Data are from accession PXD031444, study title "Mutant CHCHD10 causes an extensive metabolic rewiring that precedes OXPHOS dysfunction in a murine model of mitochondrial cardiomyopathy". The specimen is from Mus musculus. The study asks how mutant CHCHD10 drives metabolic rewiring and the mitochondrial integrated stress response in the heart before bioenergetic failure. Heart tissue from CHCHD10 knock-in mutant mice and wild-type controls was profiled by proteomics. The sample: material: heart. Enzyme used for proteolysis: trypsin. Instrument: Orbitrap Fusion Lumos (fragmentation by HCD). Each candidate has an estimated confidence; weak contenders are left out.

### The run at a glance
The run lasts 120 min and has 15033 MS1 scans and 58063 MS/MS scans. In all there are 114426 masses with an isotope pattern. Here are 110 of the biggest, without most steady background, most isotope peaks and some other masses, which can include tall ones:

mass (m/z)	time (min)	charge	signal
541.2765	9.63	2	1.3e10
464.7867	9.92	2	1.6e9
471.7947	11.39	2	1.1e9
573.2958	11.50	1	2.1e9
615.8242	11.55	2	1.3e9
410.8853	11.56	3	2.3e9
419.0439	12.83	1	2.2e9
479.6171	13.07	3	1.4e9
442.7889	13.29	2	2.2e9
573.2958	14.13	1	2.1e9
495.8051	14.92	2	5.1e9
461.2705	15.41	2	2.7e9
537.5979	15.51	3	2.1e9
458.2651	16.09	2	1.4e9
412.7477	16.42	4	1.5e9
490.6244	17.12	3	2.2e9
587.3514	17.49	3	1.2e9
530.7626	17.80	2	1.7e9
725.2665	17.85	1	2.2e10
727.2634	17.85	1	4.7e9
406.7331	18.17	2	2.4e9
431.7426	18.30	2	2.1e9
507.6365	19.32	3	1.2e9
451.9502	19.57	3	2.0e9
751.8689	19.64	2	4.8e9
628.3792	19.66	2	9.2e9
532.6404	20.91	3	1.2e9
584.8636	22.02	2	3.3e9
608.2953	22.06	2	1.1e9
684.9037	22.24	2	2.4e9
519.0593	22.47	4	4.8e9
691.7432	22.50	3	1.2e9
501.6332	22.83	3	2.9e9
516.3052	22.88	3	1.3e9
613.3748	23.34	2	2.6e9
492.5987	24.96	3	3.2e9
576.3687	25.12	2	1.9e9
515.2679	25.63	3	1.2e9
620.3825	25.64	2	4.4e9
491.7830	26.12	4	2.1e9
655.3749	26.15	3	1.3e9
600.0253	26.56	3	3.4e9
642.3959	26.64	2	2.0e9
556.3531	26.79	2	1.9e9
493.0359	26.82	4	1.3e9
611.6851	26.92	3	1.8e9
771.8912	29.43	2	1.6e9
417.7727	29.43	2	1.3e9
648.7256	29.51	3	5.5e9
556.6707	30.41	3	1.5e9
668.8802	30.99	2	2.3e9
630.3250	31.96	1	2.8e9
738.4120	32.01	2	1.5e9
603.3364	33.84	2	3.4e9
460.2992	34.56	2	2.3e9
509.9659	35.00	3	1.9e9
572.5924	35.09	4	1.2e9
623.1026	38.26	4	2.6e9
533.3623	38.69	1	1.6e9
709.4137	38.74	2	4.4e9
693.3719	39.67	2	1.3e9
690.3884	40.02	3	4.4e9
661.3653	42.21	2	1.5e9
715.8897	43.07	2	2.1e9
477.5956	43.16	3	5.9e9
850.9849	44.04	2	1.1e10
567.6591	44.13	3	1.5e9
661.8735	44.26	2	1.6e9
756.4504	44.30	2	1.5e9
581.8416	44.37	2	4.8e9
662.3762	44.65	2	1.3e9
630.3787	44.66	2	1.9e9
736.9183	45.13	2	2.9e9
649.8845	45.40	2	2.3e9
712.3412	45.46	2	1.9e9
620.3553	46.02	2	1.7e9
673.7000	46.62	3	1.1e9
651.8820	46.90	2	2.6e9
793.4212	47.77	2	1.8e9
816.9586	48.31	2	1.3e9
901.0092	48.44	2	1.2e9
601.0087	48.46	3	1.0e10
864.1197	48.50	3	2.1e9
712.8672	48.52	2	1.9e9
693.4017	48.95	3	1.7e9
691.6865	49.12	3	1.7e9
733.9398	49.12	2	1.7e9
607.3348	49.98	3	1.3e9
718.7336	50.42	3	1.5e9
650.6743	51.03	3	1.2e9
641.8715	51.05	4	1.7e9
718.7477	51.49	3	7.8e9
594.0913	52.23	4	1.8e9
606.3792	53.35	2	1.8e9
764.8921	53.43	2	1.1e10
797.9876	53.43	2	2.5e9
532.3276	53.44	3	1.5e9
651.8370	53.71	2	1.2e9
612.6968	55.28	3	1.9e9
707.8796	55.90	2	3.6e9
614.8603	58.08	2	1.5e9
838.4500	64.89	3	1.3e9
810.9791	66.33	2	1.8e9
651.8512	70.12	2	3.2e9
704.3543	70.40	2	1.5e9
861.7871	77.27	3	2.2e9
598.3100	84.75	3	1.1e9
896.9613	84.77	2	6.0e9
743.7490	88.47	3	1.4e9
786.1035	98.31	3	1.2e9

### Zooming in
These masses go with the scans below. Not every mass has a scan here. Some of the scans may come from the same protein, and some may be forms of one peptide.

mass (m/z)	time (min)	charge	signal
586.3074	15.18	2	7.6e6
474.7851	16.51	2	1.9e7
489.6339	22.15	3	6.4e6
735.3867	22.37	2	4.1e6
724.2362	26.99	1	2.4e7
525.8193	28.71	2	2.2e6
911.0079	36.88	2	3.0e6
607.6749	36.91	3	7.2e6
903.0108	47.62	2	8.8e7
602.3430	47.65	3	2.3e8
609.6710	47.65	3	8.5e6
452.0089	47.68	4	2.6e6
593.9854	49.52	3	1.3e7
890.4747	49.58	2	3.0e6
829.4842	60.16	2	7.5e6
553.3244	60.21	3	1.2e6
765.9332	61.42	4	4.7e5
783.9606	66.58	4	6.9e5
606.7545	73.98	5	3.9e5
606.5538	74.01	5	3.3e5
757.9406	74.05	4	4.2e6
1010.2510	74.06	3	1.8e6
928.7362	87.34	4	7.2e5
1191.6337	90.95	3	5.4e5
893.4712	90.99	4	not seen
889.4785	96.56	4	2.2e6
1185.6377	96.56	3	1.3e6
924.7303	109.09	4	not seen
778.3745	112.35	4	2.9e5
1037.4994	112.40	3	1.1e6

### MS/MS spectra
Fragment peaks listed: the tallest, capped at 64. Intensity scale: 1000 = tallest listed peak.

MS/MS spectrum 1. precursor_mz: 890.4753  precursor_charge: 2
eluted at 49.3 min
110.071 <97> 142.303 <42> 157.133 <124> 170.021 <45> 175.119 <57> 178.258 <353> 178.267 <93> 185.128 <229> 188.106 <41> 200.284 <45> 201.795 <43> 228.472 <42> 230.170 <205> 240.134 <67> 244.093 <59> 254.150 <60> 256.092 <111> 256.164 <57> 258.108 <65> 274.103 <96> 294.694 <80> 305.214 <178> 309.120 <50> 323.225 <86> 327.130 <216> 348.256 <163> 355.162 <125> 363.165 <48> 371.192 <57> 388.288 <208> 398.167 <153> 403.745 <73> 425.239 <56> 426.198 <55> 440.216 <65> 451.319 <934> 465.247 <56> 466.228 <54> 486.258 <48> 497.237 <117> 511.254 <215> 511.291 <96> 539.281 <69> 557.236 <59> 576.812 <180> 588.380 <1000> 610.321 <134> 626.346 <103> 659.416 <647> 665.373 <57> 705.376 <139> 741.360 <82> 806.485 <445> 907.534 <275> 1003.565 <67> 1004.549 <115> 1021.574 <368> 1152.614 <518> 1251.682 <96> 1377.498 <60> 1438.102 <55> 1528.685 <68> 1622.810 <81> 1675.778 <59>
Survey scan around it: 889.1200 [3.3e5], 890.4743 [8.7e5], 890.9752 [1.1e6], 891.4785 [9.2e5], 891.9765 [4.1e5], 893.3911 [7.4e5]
Best hit: LAADGTVMNTFAHK[TMTpro] (99%)
Annotated peaks: 451.32 = y1, 588.38 = y2, 659.42 = y3, 806.49 = y4, 907.53 = y5, 1021.57 = y6, 1152.61 = y7, 576.81 = y7²⁺, 1251.68 = y8, 626.35 = y8²⁺, 705.38 = y10²⁺, 185.13 = b2, 256.16 = b3, 371.19 = b4, 1003.57 = y6-H2O, 1004.55 = y6-NH3, 511.25 = b6-H2O, 610.32 = b7-H2O, 741.36 = b8-H2O, 157.13 = a2, 244.09 = int(ADG), 256.09 = int(DGT-H2O), 258.11 = int(AAD), 274.10 = int(DGT), 363.17 = int(NTF), 110.07 = imm H, 305.21 = cleaved tag

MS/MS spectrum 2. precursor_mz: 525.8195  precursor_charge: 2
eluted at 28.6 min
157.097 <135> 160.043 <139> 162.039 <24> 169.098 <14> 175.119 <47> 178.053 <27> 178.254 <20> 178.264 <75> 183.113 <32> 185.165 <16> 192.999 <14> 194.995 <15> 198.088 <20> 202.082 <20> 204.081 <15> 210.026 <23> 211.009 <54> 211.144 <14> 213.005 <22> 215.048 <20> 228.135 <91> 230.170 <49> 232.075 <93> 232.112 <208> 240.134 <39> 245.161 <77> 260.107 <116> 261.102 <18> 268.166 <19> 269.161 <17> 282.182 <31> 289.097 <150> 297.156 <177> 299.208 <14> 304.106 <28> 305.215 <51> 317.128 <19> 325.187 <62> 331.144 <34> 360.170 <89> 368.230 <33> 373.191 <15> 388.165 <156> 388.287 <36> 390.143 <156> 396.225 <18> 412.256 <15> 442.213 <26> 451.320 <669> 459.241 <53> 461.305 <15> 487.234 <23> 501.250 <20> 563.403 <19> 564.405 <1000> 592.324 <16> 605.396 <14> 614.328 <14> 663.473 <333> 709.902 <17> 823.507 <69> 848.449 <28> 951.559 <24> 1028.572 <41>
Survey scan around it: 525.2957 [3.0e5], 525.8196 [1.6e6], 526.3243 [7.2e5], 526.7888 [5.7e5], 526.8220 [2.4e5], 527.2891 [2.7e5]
Best hit: VGAC[Carbamidomethyl]VLK[TMTpro] (99%)
Annotated peaks: 451.32 = y1, 564.41 = y2, 663.47 = y3, 823.51 = y4, 412.26 = y4²⁺, 951.56 = y6, 157.10 = b2, 228.14 = b3, 388.17 = b4, 487.23 = b5, 360.17 = a4, 459.24 = a5, 204.08 = int(AC[Carbamidomethyl]-CO), 232.08 = int(AC[Carbamidomethyl]), 232.11 = int(C[Carbamidomethyl]V-CO), 260.11 = int(C[Carbamidomethyl]V), 289.10 = int(GAC[Carbamidomethyl]), 331.14 = int(AC[Carbamidomethyl]V), 373.19 = int(C[Carbamidomethyl]VL), 305.22 = cleaved tag

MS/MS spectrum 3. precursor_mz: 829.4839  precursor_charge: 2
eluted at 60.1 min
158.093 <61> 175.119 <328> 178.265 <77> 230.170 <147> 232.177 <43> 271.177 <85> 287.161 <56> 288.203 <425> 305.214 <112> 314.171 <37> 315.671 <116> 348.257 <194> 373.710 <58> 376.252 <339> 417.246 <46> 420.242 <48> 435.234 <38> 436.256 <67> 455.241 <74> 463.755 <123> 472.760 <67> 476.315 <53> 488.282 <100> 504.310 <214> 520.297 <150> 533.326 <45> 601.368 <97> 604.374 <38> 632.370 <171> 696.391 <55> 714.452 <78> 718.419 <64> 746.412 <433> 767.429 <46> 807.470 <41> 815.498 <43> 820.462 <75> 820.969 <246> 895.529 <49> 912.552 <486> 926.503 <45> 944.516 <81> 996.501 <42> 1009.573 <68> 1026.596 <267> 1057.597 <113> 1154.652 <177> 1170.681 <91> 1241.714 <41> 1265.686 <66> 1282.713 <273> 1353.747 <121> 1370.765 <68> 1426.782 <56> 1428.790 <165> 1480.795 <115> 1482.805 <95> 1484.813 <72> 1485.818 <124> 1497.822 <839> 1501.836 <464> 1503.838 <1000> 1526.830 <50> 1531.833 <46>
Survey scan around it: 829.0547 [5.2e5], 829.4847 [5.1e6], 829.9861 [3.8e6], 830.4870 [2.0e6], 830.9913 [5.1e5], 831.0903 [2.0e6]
Best hit: [TMTpro]-AQQNPTLLAELR (99%)
Annotated peaks: 175.12 = y1, 288.20 = y2, 417.25 = y3, 488.28 = y4, 601.37 = y5, 714.45 = y6, 815.50 = y7, 912.55 = y8, 1026.60 = y9, 1154.65 = y10, 1282.71 = y11, 376.25 = b1, 504.31 = b2, 632.37 = b3, 746.41 = b4, 944.52 = b6, 1057.60 = b7, 1170.68 = b8, 1241.71 = b9, 1370.77 = b10, 158.09 = y1-NH3, 271.18 = y2-NH3, 895.53 = y8-NH3, 1009.57 = y9-NH3, 1265.69 = y11-NH3, 926.50 = b6-H2O, 348.26 = a1, 476.32 = a2, 604.37 = a3, 718.42 = a4, 820.97 = parent-NH3²⁺, 314.17 = int(LAE), 305.21 = cleaved tag

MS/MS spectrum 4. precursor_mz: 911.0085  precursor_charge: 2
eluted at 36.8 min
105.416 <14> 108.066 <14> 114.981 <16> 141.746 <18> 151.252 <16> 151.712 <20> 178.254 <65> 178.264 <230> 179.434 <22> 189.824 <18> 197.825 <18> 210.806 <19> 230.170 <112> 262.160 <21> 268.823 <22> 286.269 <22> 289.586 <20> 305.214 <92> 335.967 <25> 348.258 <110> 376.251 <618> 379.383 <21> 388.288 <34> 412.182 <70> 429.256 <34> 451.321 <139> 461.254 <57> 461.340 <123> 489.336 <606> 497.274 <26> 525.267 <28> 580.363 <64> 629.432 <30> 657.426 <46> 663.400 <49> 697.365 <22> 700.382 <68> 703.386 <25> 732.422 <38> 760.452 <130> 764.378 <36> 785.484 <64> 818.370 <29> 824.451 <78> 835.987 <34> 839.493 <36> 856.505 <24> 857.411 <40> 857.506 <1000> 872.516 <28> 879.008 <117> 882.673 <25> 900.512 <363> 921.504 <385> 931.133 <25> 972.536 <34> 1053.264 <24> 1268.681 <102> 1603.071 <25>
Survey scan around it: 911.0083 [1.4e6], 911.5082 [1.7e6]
Best hit: [TMTpro]-ALPAQDPPM[Oxidation]EK[TMTpro] (99%)
Annotated peaks: 451.32 = y1, 580.36 = y2, 824.45 = y4, 921.50 = y5, 461.25 = y5²⁺, 376.25 = b1, 489.34 = b2, 657.43 = b4, 785.48 = b5, 900.51 = b6, 663.40 = y3-CH4SO, 760.45 = y4-CH4SO, 857.51 = y5-CH4SO, 429.26 = y5-CH4SO²⁺, 972.54 = y6-CH4SO, 1268.68 = y9-CH4SO, 348.26 = a1, 461.34 = a2, 629.43 = a4, 872.52 = a6, 879.01 = parent-CH4SO²⁺, 412.18 = int(PAQD), 305.21 = cleaved tag

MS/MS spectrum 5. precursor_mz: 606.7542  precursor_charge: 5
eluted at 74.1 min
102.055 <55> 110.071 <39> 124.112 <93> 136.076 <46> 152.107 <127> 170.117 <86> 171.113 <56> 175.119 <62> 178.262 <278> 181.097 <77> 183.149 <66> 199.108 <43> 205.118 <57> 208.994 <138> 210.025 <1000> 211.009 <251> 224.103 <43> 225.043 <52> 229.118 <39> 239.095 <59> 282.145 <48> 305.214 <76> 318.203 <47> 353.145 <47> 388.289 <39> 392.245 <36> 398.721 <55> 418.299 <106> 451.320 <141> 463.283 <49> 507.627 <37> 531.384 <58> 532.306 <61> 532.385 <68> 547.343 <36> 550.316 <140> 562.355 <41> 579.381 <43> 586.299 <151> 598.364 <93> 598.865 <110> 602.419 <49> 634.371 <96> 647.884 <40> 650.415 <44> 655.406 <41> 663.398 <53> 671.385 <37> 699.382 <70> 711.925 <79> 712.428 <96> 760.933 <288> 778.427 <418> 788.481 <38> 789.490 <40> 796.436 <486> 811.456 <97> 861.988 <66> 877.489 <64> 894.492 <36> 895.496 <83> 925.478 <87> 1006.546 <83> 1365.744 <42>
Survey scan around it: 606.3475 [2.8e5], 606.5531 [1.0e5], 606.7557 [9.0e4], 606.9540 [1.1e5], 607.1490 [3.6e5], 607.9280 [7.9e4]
Best hit: [TMTpro]-LESEK[TMTpro]LNVAEVTQSEIAQK[TMTpro] isolated at M+1 (85%); another sequence or form (15%)
Annotated peaks: 451.32 = y1, 579.38 = y2, 650.42 = y3, 418.30 = b1, 547.34 = b2, 634.37 = b3, 598.36 = b5²⁺, 711.93 = b7²⁺, 562.36 = y2-NH3, 102.06 = imm E, 305.21 = cleaved tag, 598.87 = b5²⁺ 13C, 712.43 = b7²⁺ 13C

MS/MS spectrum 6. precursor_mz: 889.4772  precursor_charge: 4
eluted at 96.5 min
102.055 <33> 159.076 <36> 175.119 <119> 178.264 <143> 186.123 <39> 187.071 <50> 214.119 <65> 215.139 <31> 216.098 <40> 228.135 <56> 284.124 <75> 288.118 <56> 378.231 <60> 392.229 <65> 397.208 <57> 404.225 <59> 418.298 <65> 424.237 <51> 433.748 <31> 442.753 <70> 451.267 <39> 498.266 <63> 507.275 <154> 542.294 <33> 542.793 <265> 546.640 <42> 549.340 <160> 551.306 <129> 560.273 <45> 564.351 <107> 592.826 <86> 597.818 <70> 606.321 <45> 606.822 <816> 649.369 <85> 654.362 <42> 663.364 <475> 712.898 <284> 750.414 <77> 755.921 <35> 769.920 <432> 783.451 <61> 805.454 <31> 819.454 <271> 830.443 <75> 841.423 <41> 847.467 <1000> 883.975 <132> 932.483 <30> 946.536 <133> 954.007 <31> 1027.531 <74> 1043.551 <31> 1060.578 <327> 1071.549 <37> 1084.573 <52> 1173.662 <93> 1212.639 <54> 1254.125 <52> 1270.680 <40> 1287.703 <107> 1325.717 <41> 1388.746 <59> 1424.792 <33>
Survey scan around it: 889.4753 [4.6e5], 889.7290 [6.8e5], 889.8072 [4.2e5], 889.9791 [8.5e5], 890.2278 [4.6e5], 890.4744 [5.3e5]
Best hit: [TMTpro]-IMPHTEAQIVNVETGELTNLNVPGELYIR (99%)
Annotated peaks: 175.12 = y1, 451.27 = y3, 564.35 = y4, 750.41 = y6, 847.47 = y7, 424.24 = y7²⁺, 946.54 = y8, 1060.58 = y9, 1173.66 = y10, 1287.70 = y11, 1388.75 = y12, 418.30 = b1, 549.34 = b2, 783.45 = b4, 392.23 = b4²⁺, 442.75 = b5²⁺, 507.28 = b6²⁺, 1084.57 = b7, 542.79 = b7²⁺, 1212.64 = b8, 606.82 = b8²⁺, 1325.72 = b9, 663.36 = b9²⁺, 1424.79 = b10, 712.90 = b10²⁺, 769.92 = b11²⁺, 819.45 = b12²⁺, 883.98 = b13²⁺, 1027.53 = b16²⁺, 830.44 = y7-NH3, 1043.55 = y9-NH3, 1270.68 = y11-NH3, 433.75 = b5-H2O²⁺, 498.27 = b6-H2O²⁺, 597.82 = b8-H2O²⁺, 654.36 = b9-H2O²⁺, 954.01 = b15-H2O²⁺, 159.08 = int(TG), 186.12 = int(VN-CO), 187.07 = int(GE), 214.12 = int(VN), 215.14 = int(LT), 216.10 = int(TN), 228.14 = int(NL), 284.12 = int(PGE), 288.12 = int(ETG), 397.21 = int(PGEL), 560.27 = int(PGELY), 102.06 = imm E

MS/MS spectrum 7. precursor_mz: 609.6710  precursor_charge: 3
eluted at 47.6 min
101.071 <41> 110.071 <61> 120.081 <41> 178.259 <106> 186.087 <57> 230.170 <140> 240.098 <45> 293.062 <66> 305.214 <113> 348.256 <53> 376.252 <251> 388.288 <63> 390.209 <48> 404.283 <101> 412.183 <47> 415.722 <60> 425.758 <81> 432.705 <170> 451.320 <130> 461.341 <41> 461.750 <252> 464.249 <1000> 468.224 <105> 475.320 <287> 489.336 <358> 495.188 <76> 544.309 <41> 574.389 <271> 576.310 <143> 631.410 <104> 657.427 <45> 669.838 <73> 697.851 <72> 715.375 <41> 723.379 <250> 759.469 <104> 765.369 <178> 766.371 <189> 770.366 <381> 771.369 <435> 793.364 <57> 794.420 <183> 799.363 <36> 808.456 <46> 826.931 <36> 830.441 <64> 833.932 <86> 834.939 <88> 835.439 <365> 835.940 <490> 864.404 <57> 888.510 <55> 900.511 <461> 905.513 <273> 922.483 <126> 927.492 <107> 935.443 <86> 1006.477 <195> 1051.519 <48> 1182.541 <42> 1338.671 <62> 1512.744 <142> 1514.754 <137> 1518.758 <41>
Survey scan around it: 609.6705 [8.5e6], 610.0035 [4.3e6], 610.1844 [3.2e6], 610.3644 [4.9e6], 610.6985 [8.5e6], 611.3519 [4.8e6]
Best hit: no confident match

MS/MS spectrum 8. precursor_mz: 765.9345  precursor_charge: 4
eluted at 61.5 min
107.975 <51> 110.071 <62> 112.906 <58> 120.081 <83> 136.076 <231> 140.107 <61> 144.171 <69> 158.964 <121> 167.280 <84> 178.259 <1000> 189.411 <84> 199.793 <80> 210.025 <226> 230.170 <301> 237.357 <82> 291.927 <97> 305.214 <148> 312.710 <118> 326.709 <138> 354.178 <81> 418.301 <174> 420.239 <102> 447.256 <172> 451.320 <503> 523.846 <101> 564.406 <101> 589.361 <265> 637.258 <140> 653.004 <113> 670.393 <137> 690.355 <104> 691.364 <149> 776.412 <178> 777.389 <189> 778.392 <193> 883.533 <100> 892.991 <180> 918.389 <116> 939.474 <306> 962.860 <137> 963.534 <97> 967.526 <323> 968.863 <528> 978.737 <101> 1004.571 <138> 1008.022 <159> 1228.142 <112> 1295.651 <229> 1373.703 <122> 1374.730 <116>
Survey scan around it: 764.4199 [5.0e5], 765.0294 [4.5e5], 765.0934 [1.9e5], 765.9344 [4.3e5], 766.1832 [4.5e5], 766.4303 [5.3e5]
Best hit: [TMTpro]-DIENYIQDGK[TMTpro]DDYK[TMTpro]K[TMTpro] (98%)
Annotated peaks: 451.32 = y1, 523.85 = y3²⁺, 883.53 = y7²⁺, 589.36 = y7³⁺, 670.39 = y9³⁺, 420.24 = b1, 776.41 = b4, 939.47 = b5, 1295.65 = b8, 892.99 = b10²⁺, 1008.02 = b12²⁺, 136.08 = imm Y, 305.21 = cleaved tag

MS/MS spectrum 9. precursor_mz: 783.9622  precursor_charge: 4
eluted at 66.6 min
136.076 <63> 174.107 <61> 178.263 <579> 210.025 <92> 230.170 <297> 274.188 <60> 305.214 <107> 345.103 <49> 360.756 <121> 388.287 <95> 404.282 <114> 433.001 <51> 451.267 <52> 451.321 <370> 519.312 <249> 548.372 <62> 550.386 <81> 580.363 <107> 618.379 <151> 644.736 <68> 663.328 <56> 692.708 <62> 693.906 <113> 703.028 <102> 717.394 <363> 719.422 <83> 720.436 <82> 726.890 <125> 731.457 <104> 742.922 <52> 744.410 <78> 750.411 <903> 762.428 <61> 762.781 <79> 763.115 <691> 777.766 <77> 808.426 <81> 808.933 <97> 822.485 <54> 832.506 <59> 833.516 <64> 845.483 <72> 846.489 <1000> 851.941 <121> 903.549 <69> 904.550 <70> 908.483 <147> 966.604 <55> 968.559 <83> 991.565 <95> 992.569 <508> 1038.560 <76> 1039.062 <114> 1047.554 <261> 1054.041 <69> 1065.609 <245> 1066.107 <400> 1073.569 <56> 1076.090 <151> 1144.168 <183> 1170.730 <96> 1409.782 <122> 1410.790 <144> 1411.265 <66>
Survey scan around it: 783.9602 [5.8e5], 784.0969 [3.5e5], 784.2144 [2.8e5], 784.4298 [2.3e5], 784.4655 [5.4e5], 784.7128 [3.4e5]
Best hit: [TMTpro]-VDVLDPEELK[TMTpro]SESAK[TMTpro]EK[TMTpro] (99%)
Annotated peaks: 451.32 = y1, 580.36 = y2, 1170.73 = y5, 693.91 = y7²⁺, 966.60 = y9²⁺, 644.74 = y9³⁺, 1144.17 = y12²⁺, 763.12 = y12³⁺, 404.28 = b1, 519.31 = b2, 618.38 = b3, 731.46 = b4, 846.49 = b5, 305.21 = cleaved tag

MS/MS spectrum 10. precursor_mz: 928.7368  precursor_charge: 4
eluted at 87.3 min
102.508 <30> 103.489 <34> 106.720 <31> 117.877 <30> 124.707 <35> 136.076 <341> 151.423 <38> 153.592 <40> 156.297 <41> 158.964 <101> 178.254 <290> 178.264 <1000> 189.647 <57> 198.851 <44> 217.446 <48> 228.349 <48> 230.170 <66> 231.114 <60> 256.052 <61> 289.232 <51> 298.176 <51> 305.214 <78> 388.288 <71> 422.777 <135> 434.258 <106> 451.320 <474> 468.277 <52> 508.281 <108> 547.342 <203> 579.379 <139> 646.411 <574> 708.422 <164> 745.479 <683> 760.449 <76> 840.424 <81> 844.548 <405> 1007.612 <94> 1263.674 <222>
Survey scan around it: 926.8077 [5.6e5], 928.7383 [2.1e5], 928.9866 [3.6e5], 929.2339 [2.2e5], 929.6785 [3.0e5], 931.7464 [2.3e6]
Best hit: [TMTpro]-ELVVVYGTTENSPVTFM[Oxidation]NFPEDTLEQK[TMTpro] (90%)
Annotated peaks: 451.32 = y1, 579.38 = y2, 708.42 = y3, 1263.67 = y8, 434.26 = b1, 547.34 = b2, 646.41 = b3, 745.48 = b4, 844.55 = b5, 1007.61 = b6, 298.18 = int(PVT), 136.08 = imm Y, 305.21 = cleaved tag

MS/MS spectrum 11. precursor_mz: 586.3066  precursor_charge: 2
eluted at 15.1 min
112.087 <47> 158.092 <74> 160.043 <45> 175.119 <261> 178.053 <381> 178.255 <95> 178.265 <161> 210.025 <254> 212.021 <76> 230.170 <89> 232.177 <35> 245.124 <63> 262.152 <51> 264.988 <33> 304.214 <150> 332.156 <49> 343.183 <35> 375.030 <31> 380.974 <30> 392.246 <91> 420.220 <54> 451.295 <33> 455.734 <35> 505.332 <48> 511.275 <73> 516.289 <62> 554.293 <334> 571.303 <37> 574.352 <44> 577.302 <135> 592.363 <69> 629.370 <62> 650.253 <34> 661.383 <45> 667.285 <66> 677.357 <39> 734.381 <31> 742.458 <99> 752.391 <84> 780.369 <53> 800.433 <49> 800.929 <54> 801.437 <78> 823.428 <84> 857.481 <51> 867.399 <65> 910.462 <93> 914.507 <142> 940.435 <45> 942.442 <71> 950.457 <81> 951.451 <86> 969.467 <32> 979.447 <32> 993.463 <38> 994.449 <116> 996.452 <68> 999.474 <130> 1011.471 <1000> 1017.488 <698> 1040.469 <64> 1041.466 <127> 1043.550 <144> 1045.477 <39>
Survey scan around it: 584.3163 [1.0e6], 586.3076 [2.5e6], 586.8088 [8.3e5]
Best hit: [TMTpro]-SLSC[Carbamidomethyl]ASSR (99%)
Annotated peaks: 175.12 = y1, 262.15 = y2, 420.22 = y4, 667.29 = y6, 780.37 = y7, 392.25 = b1, 505.33 = b2, 592.36 = b3, 752.39 = b4, 823.43 = b5, 910.46 = b6, 158.09 = y1-NH3, 245.12 = y2-NH3, 332.16 = y3-NH3, 650.25 = y6-NH3, 574.35 = b3-H2O, 734.38 = b4-H2O, 577.30 = parent-H2O²⁺, 112.09 = imm R-NH3

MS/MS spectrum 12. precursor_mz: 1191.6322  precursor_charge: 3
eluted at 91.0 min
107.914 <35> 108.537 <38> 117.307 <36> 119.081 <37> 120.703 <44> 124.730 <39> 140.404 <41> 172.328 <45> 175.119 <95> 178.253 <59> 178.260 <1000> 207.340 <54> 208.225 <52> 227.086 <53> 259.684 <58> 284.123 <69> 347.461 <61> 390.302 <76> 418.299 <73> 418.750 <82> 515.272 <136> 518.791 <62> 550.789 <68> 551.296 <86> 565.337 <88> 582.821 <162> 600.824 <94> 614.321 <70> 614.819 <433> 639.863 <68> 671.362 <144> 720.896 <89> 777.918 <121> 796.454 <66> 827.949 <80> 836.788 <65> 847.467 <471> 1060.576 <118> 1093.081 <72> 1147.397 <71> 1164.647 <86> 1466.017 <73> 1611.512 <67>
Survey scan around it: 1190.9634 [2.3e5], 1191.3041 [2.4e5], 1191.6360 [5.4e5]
Best hit: [TMTpro]-IM[Oxidation]PHTEAQIVNVETGELTNLNVPGELYIR isolated at M+2 (70%); [TMTpro]-IM[Oxidation]PHTEAQIVNVETGELTN[Deamidated]LNVPGELYIR isolated at M+1 (15%); another sequence or form (15%)
Either deamidation, or the instrument picked a heavier isotope.
Annotated peaks (first sequence): 175.12 = y1, 847.47 = y7, 1060.58 = y9, 418.30 = b1, 565.34 = b2, 515.27 = b6²⁺, 550.79 = b7²⁺, 614.82 = b8²⁺, 671.36 = b9²⁺, 720.90 = b10²⁺, 777.92 = b11²⁺, 390.30 = a1, 284.12 = int(PGE), 551.30 = b7²⁺ 13C

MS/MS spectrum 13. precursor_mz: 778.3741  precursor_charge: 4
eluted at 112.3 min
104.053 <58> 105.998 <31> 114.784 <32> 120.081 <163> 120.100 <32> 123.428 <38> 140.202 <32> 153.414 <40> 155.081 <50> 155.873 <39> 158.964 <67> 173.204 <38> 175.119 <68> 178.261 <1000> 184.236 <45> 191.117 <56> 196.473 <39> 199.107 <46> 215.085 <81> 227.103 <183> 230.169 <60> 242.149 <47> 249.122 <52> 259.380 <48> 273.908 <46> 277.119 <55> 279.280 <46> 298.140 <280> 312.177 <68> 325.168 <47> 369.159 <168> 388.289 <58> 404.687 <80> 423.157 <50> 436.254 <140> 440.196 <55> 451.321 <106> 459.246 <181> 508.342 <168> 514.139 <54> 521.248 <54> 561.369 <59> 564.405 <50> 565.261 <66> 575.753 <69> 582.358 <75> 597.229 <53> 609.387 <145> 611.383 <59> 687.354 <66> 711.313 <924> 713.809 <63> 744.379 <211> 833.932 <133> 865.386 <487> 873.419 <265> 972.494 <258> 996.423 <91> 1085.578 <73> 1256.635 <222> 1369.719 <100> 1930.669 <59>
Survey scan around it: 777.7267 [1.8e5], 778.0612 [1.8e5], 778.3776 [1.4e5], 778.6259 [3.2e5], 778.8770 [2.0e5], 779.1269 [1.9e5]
Best hit: [TMTpro]-MC[Carbamidomethyl]DPGMTAFEPEALGNLVEGLDFHR (99%)
Annotated peaks: 175.12 = y1, 312.18 = y2, 459.25 = y3, 687.35 = y5, 744.38 = y6, 873.42 = y7, 972.49 = y8, 1085.58 = y9, 1256.64 = y11, 1369.72 = y12, 833.93 = y15²⁺, 436.25 = b1, 711.31 = b3, 865.39 = b5, 996.42 = b6, 155.08 = int(PG), 199.11 = int(EP-CO), 227.10 = int(EP), 242.15 = int(ALG), 249.12 = int(FE-CO), 277.12 = int(FE), 298.14 = int(PEA), 104.05 = imm M, 120.08 = imm F

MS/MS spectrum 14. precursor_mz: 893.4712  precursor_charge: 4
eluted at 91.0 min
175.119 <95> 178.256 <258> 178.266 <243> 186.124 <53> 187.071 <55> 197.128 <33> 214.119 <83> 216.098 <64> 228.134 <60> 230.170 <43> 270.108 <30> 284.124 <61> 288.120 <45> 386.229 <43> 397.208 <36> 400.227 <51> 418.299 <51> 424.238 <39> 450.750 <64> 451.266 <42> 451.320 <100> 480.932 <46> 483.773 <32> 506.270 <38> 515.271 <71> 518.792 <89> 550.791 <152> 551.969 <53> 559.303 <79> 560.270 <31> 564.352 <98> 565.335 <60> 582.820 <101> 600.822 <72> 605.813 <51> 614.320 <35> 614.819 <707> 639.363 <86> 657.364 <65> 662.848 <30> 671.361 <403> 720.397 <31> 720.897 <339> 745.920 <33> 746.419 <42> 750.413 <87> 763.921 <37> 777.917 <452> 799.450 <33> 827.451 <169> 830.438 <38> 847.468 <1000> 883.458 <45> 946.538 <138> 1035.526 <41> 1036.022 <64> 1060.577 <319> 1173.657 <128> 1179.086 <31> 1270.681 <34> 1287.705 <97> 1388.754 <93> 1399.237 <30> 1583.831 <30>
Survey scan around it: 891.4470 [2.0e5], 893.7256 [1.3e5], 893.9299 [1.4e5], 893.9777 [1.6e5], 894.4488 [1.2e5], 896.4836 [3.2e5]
Relative to scan 6, this peptide measures about 15.98 Da heavier. The peaks in common include that scan's y6, y7, y7²⁺, y8, y9, y10, y11 and y12. Moved by the same mass, divided by the ion's charge: scan 6's b4²⁺ to 400.23, b5²⁺ to 450.75, b6²⁺ to 515.27, b7²⁺ to 550.79, b8²⁺ to 614.82.
Best hit: [TMTpro]-IM[Oxidation]PHTEAQIVNVETGELTNLNVPGELYIR (90%)
Annotated peaks: 175.12 = y1, 451.27 = y3, 564.35 = y4, 750.41 = y6, 847.47 = y7, 424.24 = y7²⁺, 946.54 = y8, 1060.58 = y9, 1173.66 = y10, 1287.71 = y11, 1388.75 = y12, 418.30 = b1, 565.34 = b2, 799.45 = b4, 400.23 = b4²⁺, 450.75 = b5²⁺, 515.27 = b6²⁺, 550.79 = b7²⁺, 614.82 = b8²⁺, 671.36 = b9²⁺, 720.90 = b10²⁺, 777.92 = b11²⁺, 827.45 = b12²⁺, 1035.53 = b16²⁺, 830.44 = y7-NH3, 1270.68 = y11-NH3, 506.27 = b6-H2O²⁺, 605.81 = b8-H2O²⁺, 662.85 = b9-NH3²⁺, 883.46 = b13-NH3²⁺, 186.12 = int(VN-CO), 187.07 = int(GE), 197.13 = int(VP), 214.12 = int(VN), 216.10 = int(TN), 228.13 = int(NL), 270.11 = int(ETG-H2O), 284.12 = int(PGE), 288.12 = int(ETG), 397.21 = int(PGEL), 560.27 = int(PGELY), 1036.02 = b16²⁺ 13C

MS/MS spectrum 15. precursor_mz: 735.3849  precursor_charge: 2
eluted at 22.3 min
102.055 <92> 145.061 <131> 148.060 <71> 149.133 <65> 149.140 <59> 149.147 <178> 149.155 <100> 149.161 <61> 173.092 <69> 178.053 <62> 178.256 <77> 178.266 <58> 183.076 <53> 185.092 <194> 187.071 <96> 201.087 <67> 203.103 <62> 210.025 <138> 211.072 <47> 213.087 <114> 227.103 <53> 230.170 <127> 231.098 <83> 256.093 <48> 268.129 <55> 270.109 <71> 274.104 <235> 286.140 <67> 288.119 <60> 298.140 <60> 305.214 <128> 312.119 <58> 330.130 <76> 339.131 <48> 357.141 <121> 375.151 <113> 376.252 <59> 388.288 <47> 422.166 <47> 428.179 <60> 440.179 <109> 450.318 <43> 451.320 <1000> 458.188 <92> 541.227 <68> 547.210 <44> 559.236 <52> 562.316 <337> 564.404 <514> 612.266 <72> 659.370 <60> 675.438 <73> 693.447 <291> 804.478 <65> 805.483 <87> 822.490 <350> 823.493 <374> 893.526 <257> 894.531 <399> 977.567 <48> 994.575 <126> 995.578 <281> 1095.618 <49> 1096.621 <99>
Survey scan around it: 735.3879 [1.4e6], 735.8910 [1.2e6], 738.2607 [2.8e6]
Best hit: SGETTTAEEIK[TMTpro] (99%)
Annotated peaks: 451.32 = y1, 564.40 = y2, 693.45 = y3, 822.49 = y4, 893.53 = y5, 994.58 = y6, 1095.62 = y7, 145.06 = b2, 274.10 = b3, 375.15 = b4, 675.44 = y3-H2O, 804.48 = y4-H2O, 256.09 = b3-H2O, 357.14 = b4-H2O, 458.19 = b5-H2O, 559.24 = b6-H2O, 173.09 = int(TA), 183.08 = int(AE-H2O), 185.09 = int(TT-H2O), 187.07 = int(GE), 201.09 = int(AE), 203.10 = int(TT), 213.09 = int(ET-H2O), 231.10 = int(ET), 270.11 = int(GET-H2O), 288.12 = int(GET), 312.12 = int(AEE-H2O), 330.13 = int(AEE), 102.06 = imm E, 305.21 = cleaved tag

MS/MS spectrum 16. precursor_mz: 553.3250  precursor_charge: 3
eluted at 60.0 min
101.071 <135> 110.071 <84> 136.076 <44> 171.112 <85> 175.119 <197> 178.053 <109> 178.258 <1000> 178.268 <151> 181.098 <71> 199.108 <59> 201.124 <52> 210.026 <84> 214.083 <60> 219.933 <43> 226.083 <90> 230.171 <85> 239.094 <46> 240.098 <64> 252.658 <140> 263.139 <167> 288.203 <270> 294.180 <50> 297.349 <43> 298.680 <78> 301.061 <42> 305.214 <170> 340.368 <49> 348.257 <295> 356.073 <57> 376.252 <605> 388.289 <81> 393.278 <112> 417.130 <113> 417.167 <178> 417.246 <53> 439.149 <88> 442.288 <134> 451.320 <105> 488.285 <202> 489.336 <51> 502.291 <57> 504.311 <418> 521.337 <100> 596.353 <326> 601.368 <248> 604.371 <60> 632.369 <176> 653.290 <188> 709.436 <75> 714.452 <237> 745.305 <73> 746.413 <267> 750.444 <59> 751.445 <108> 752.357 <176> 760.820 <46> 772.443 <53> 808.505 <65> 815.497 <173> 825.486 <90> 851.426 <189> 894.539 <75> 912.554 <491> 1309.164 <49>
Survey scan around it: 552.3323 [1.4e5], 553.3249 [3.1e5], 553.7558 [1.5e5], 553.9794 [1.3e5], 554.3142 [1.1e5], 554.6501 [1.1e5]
Same neutral mass as scan 3, at another charge and at about the same time. The peaks in common include scan 3's y1, y2, y3, y4, y5, y6, y7 and y8.
Best hit: [TMTpro]-AQQNPTLLAELR (99%)
Annotated peaks: 175.12 = y1, 288.20 = y2, 417.25 = y3, 488.29 = y4, 601.37 = y5, 714.45 = y6, 815.50 = y7, 912.55 = y8, 376.25 = b1, 504.31 = b2, 632.37 = b3, 746.41 = b4, 894.54 = y8-H2O, 348.26 = a1, 604.37 = a3, 171.11 = int(PT-CO), 181.10 = int(PT-H2O), 199.11 = int(PT), 101.07 = imm Q, 305.21 = cleaved tag

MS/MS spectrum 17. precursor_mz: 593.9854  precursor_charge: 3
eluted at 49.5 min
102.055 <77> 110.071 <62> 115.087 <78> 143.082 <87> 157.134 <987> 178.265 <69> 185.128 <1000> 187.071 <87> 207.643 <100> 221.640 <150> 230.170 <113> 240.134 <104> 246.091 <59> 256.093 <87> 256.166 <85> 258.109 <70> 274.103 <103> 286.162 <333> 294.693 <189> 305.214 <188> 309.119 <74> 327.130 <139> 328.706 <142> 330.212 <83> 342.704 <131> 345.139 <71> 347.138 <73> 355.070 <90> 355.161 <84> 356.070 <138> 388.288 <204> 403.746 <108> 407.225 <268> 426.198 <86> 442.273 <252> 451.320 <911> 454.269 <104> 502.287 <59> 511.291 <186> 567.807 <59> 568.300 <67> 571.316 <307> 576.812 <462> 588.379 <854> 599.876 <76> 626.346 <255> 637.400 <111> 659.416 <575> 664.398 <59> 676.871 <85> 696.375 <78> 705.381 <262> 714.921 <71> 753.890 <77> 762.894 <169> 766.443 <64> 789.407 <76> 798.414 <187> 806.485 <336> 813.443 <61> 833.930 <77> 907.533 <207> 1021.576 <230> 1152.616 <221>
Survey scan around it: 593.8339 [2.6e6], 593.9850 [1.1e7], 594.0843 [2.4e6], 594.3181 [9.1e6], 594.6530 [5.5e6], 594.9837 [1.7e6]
Same neutral mass as scan 1, at another charge and at about the same time. The peaks in common include that scan's y3, y4, y5, y6, y7, y7²⁺, y8²⁺ and y10²⁺.
Best hit: LAADGTVMNTFAHK[TMTpro] (99%)
Annotated peaks: 451.32 = y1, 588.38 = y2, 294.69 = y2²⁺, 659.42 = y3, 330.21 = y3²⁺, 806.49 = y4, 403.75 = y4²⁺, 907.53 = y5, 454.27 = y5²⁺, 1021.58 = y6, 511.29 = y6²⁺, 1152.62 = y7, 576.81 = y7²⁺, 626.35 = y8²⁺, 676.87 = y9²⁺, 705.38 = y10²⁺, 762.89 = y11²⁺, 798.41 = y12²⁺, 833.93 = y13²⁺, 185.13 = b2, 256.17 = b3, 502.29 = y6-H2O²⁺, 567.81 = y7-H2O²⁺, 568.30 = y7-NH3²⁺, 696.38 = y10-H2O²⁺, 753.89 = y11-H2O²⁺, 789.41 = y12-H2O²⁺, 157.13 = a2, 115.09 = int(AA-CO), 143.08 = int(AA), 187.07 = int(AD), 246.09 = int(MN), 256.09 = int(DGT-H2O), 258.11 = int(AAD), 274.10 = int(DGT), 345.14 = int(ADGT), 347.14 = int(MNT), 110.07 = imm H, 305.21 = cleaved tag

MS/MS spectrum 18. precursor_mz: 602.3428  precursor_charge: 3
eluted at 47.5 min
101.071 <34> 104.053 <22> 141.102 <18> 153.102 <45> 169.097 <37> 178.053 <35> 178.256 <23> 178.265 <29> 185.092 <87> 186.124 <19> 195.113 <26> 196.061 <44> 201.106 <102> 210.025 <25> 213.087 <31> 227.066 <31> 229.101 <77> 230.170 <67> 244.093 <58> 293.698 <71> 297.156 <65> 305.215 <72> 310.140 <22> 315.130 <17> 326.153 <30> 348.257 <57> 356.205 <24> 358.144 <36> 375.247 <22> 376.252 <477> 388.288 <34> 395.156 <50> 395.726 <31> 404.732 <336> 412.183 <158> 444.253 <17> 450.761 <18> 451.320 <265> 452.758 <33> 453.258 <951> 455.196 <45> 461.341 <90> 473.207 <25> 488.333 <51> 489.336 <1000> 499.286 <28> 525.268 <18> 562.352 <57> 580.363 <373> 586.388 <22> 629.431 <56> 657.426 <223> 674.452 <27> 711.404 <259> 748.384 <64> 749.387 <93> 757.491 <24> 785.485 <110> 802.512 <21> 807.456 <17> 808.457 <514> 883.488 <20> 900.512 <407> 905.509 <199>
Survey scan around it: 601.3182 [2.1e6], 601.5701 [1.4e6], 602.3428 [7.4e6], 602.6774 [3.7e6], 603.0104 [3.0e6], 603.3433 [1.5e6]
Compared with scan 4, this peptide measures about 16.00 Da lighter. The peaks in common include that scan's b1, b2, b4, b5, b6, y1 and y2. Moved by the same mass, divided by the ion's charge: scan 4's y4 to 808.46, y5 to 905.51, y5²⁺ to 453.26.
Best hit: [TMTpro]-ALPAQDPPMEK[TMTpro] (99%)
Annotated peaks: 451.32 = y1, 580.36 = y2, 711.40 = y3, 356.21 = y3²⁺, 808.46 = y4, 404.73 = y4²⁺, 905.51 = y5, 453.26 = y5²⁺, 376.25 = b1, 489.34 = b2, 586.39 = b3, 657.43 = b4, 785.49 = b5, 900.51 = b6, 562.35 = y2-H2O, 395.73 = y4-H2O²⁺, 444.25 = y5-H2O²⁺, 883.49 = b6-NH3, 348.26 = a1, 461.34 = a2, 629.43 = a4, 757.49 = a5, 141.10 = int(PA-CO), 169.10 = int(PA), 185.09 = int(DP-CO), 195.11 = int(PP), 201.11 = int(PM-CO), 213.09 = int(DP), 229.10 = int(PM), 244.09 = int(QD), 297.16 = int(PAQ), 310.14 = int(DPP), 315.13 = int(AQD), 326.15 = int(PPM), 358.14 = int(PME), 412.18 = int(PAQD), 455.20 = int(PPME), 101.07 = imm Q, 104.05 = imm M, 305.22 = cleaved tag

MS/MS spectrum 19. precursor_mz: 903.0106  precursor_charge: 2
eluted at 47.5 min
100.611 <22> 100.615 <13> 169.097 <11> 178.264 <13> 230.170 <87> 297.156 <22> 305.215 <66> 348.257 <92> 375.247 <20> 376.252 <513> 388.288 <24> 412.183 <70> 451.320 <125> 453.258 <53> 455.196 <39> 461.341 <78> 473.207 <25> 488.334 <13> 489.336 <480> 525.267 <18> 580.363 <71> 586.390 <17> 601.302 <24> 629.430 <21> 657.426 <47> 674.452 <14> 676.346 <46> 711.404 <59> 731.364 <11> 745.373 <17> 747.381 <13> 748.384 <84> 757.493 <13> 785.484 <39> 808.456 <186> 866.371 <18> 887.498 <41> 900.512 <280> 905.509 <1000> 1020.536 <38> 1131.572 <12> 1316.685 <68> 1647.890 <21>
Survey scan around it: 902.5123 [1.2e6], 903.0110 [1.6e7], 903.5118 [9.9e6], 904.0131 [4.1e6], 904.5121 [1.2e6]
Same neutral mass as scan 18, in a different charge state and at about the same time. Shared peaks include that scan's b5, b6, y1, y2, y3, y4, y5 and y5²⁺.
Best hit: [TMTpro]-ALPAQDPPMEK[TMTpro] (99%)
Annotated peaks: 451.32 = y1, 580.36 = y2, 711.40 = y3, 808.46 = y4, 905.51 = y5, 453.26 = y5²⁺, 1020.54 = y6, 1316.69 = y9, 376.25 = b1, 489.34 = b2, 586.39 = b3, 657.43 = b4, 785.48 = b5, 900.51 = b6, 887.50 = y5-H2O, 1131.57 = y7-NH3, 348.26 = a1, 461.34 = a2, 629.43 = a4, 757.49 = a5, 169.10 = int(PA), 297.16 = int(PAQ), 412.18 = int(PAQD), 455.20 = int(PPME), 305.22 = cleaved tag

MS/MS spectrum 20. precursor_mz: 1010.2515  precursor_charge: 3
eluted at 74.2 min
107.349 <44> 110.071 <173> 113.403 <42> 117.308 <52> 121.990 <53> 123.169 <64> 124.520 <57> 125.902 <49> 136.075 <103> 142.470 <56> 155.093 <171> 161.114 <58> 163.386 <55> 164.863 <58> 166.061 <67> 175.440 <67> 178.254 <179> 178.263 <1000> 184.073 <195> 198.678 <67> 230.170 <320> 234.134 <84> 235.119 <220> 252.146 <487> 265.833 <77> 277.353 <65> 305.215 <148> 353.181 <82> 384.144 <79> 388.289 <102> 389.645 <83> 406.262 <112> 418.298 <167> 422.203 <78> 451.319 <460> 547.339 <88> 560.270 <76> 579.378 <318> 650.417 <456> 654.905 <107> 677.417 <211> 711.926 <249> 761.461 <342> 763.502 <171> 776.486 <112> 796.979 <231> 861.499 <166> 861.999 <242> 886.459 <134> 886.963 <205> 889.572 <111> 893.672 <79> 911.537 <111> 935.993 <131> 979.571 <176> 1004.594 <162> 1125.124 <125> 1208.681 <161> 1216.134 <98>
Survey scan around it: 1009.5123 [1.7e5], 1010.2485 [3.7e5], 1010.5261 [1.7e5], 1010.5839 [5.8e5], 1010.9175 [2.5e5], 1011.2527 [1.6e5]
Best hit: [TMTpro]-LESEK[TMTpro]LNVAEVTQSEIAQK[TMTpro] (99%)
Annotated peaks: 451.32 = y1, 579.38 = y2, 650.42 = y3, 763.50 = y4, 979.57 = y6, 1208.68 = y8, 418.30 = b1, 547.34 = b2, 654.91 = b6²⁺, 711.93 = b7²⁺, 761.46 = b8²⁺, 796.98 = b9²⁺, 861.50 = b10²⁺, 305.22 = cleaved tag, 862.00 = b10²⁺ 13C

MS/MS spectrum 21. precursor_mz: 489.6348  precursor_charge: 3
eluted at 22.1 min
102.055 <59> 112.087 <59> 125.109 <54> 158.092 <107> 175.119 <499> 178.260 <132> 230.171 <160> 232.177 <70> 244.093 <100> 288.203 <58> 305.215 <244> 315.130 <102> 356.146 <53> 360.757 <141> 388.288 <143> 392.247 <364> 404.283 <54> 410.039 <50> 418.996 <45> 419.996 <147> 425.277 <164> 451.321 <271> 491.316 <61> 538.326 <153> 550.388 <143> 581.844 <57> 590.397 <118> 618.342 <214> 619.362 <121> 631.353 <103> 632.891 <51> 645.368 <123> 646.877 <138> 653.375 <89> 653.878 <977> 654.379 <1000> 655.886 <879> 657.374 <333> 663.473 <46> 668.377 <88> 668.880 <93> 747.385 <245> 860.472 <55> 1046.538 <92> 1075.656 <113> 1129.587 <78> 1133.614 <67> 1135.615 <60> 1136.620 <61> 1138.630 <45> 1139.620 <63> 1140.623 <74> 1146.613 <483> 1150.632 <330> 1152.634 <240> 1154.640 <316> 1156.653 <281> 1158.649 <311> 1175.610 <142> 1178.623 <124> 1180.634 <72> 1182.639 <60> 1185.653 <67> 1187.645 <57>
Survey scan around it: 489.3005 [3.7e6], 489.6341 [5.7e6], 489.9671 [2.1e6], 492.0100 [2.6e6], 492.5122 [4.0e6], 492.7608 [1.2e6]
Best hit: [TMTpro]-SPEEIK[TMTpro]R (95%)
Annotated peaks: 175.12 = y1, 360.76 = y3²⁺, 425.28 = y4²⁺, 538.33 = y6²⁺, 392.25 = b1, 618.34 = b3, 747.39 = b4, 860.47 = b5, 158.09 = y1-NH3, 590.40 = y2-NH3, 356.15 = int(PEE), 102.06 = imm E, 112.09 = imm R-NH3, 305.22 = cleaved tag

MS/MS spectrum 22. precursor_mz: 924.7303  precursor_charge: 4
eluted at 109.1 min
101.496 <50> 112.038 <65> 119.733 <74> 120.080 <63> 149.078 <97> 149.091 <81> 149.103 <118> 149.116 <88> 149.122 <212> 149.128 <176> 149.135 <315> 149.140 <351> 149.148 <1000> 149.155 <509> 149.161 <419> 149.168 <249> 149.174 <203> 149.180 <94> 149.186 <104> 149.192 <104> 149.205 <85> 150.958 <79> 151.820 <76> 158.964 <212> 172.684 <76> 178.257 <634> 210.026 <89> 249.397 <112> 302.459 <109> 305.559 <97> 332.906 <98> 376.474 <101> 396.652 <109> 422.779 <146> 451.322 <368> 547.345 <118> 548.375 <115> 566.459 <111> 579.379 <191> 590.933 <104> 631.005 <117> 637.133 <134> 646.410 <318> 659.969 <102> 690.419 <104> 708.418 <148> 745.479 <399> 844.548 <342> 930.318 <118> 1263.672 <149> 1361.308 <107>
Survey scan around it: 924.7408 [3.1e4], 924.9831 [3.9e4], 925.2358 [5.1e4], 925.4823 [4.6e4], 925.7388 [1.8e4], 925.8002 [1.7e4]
Against scan 10, the neutral mass is about 16.03 Da lighter. Shared peaks include scan 10's b2, b3, b4, b5, y1, y2, y3 and y8.
Best hit: [TMTpro]-ELVVVYGTTENSPVTFMNFPEDTLEQK[TMTpro] (90%)
Annotated peaks: 451.32 = y1, 579.38 = y2, 708.42 = y3, 1263.67 = y8, 547.35 = b2, 646.41 = b3, 745.48 = b4, 844.55 = b5, 690.42 = y3-H2O, 120.08 = imm F

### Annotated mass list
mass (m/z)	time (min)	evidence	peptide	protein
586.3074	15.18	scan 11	[TMTpro]-SLSC[Carbamidomethyl]ASSR	Dtna
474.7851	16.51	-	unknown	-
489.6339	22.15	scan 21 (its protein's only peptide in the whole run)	[TMTpro]-SPEEIK[TMTpro]R	Mpst (rests on one peptide)
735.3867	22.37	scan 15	SGETTTAEEIK[TMTpro]	Acsf2
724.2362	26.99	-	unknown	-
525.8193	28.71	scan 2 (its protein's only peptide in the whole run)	VGAC[Carbamidomethyl]VLK[TMTpro]	Prxl2b (rests on one peptide)
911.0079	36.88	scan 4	[TMTpro]-ALPAQDPPM[Oxidation]EK[TMTpro]	Hspb7
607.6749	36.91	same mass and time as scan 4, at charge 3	[TMTpro]-ALPAQDPPM[Oxidation]EK[TMTpro]	Hspb7
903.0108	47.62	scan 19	[TMTpro]-ALPAQDPPMEK[TMTpro]	Hspb7
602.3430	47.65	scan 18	[TMTpro]-ALPAQDPPMEK[TMTpro]	Hspb7
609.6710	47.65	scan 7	unknown	-
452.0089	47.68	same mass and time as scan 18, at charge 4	[TMTpro]-ALPAQDPPMEK[TMTpro]	Hspb7
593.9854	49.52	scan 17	LAADGTVMNTFAHK[TMTpro]	Hspb7
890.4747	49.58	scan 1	LAADGTVMNTFAHK[TMTpro]	Hspb7
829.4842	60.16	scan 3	[TMTpro]-AQQNPTLLAELR	Dtna
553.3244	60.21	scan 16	[TMTpro]-AQQNPTLLAELR	Dtna
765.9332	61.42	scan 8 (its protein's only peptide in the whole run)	[TMTpro]-DIENYIQDGK[TMTpro]DDYK[TMTpro]K[TMTpro]	Rad50 (rests on one peptide)
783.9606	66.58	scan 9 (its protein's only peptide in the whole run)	[TMTpro]-VDVLDPEELK[TMTpro]SESAK[TMTpro]EK[TMTpro]	Pbdc1 (rests on one peptide)
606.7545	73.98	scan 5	[TMTpro]-LESEK[TMTpro]LNVAEVTQSEIAQK[TMTpro] isolated at M+1	Parva
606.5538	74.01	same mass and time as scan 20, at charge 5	[TMTpro]-LESEK[TMTpro]LNVAEVTQSEIAQK[TMTpro]	Parva
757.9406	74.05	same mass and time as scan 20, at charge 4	[TMTpro]-LESEK[TMTpro]LNVAEVTQSEIAQK[TMTpro]	Parva
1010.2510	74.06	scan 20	[TMTpro]-LESEK[TMTpro]LNVAEVTQSEIAQK[TMTpro]	Parva
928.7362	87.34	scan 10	[TMTpro]-ELVVVYGTTENSPVTFM[Oxidation]NFPEDTLEQK[TMTpro]	Acsf2
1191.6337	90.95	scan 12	[TMTpro]-IM[Oxidation]PHTEAQIVNVETGELTNLNVPGELYIR isolated at M+2 (uncertain)	Acsf2
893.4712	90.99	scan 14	[TMTpro]-IM[Oxidation]PHTEAQIVNVETGELTNLNVPGELYIR	Acsf2
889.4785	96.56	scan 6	[TMTpro]-IMPHTEAQIVNVETGELTNLNVPGELYIR	Acsf2
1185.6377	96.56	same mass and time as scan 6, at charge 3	[TMTpro]-IMPHTEAQIVNVETGELTNLNVPGELYIR	Acsf2
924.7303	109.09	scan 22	[TMTpro]-ELVVVYGTTENSPVTFMNFPEDTLEQK[TMTpro]	Acsf2
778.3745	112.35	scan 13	[TMTpro]-MC[Carbamidomethyl]DPGMTAFEPEALGNLVEGLDFHR	Camk2a
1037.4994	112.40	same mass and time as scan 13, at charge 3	[TMTpro]-MC[Carbamidomethyl]DPGMTAFEPEALGNLVEGLDFHR	Camk2a

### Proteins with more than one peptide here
- Scans 1, 4, 17, 18 and 19: 2 peptides of Heat shock protein beta-7 (Hspb7, P35385). These scans cover residues 32-42 and 111-124 of its 169 residues.
- Scans 3, 11 and 16: 2 peptides of Dystrobrevin alpha (Dtna, Q9D2N4). These scans cover residues 306-313 and 505-516 of its 746 residues.
- Scans 6, 10, 12, 14, 15 and 22: 3 peptides of Medium-chain acyl-CoA ligase ACSF2, mitochondrial (Acsf2, Q8VCW8). These scans cover residues 403-429, 436-464 and 560-570 of its 615 residues.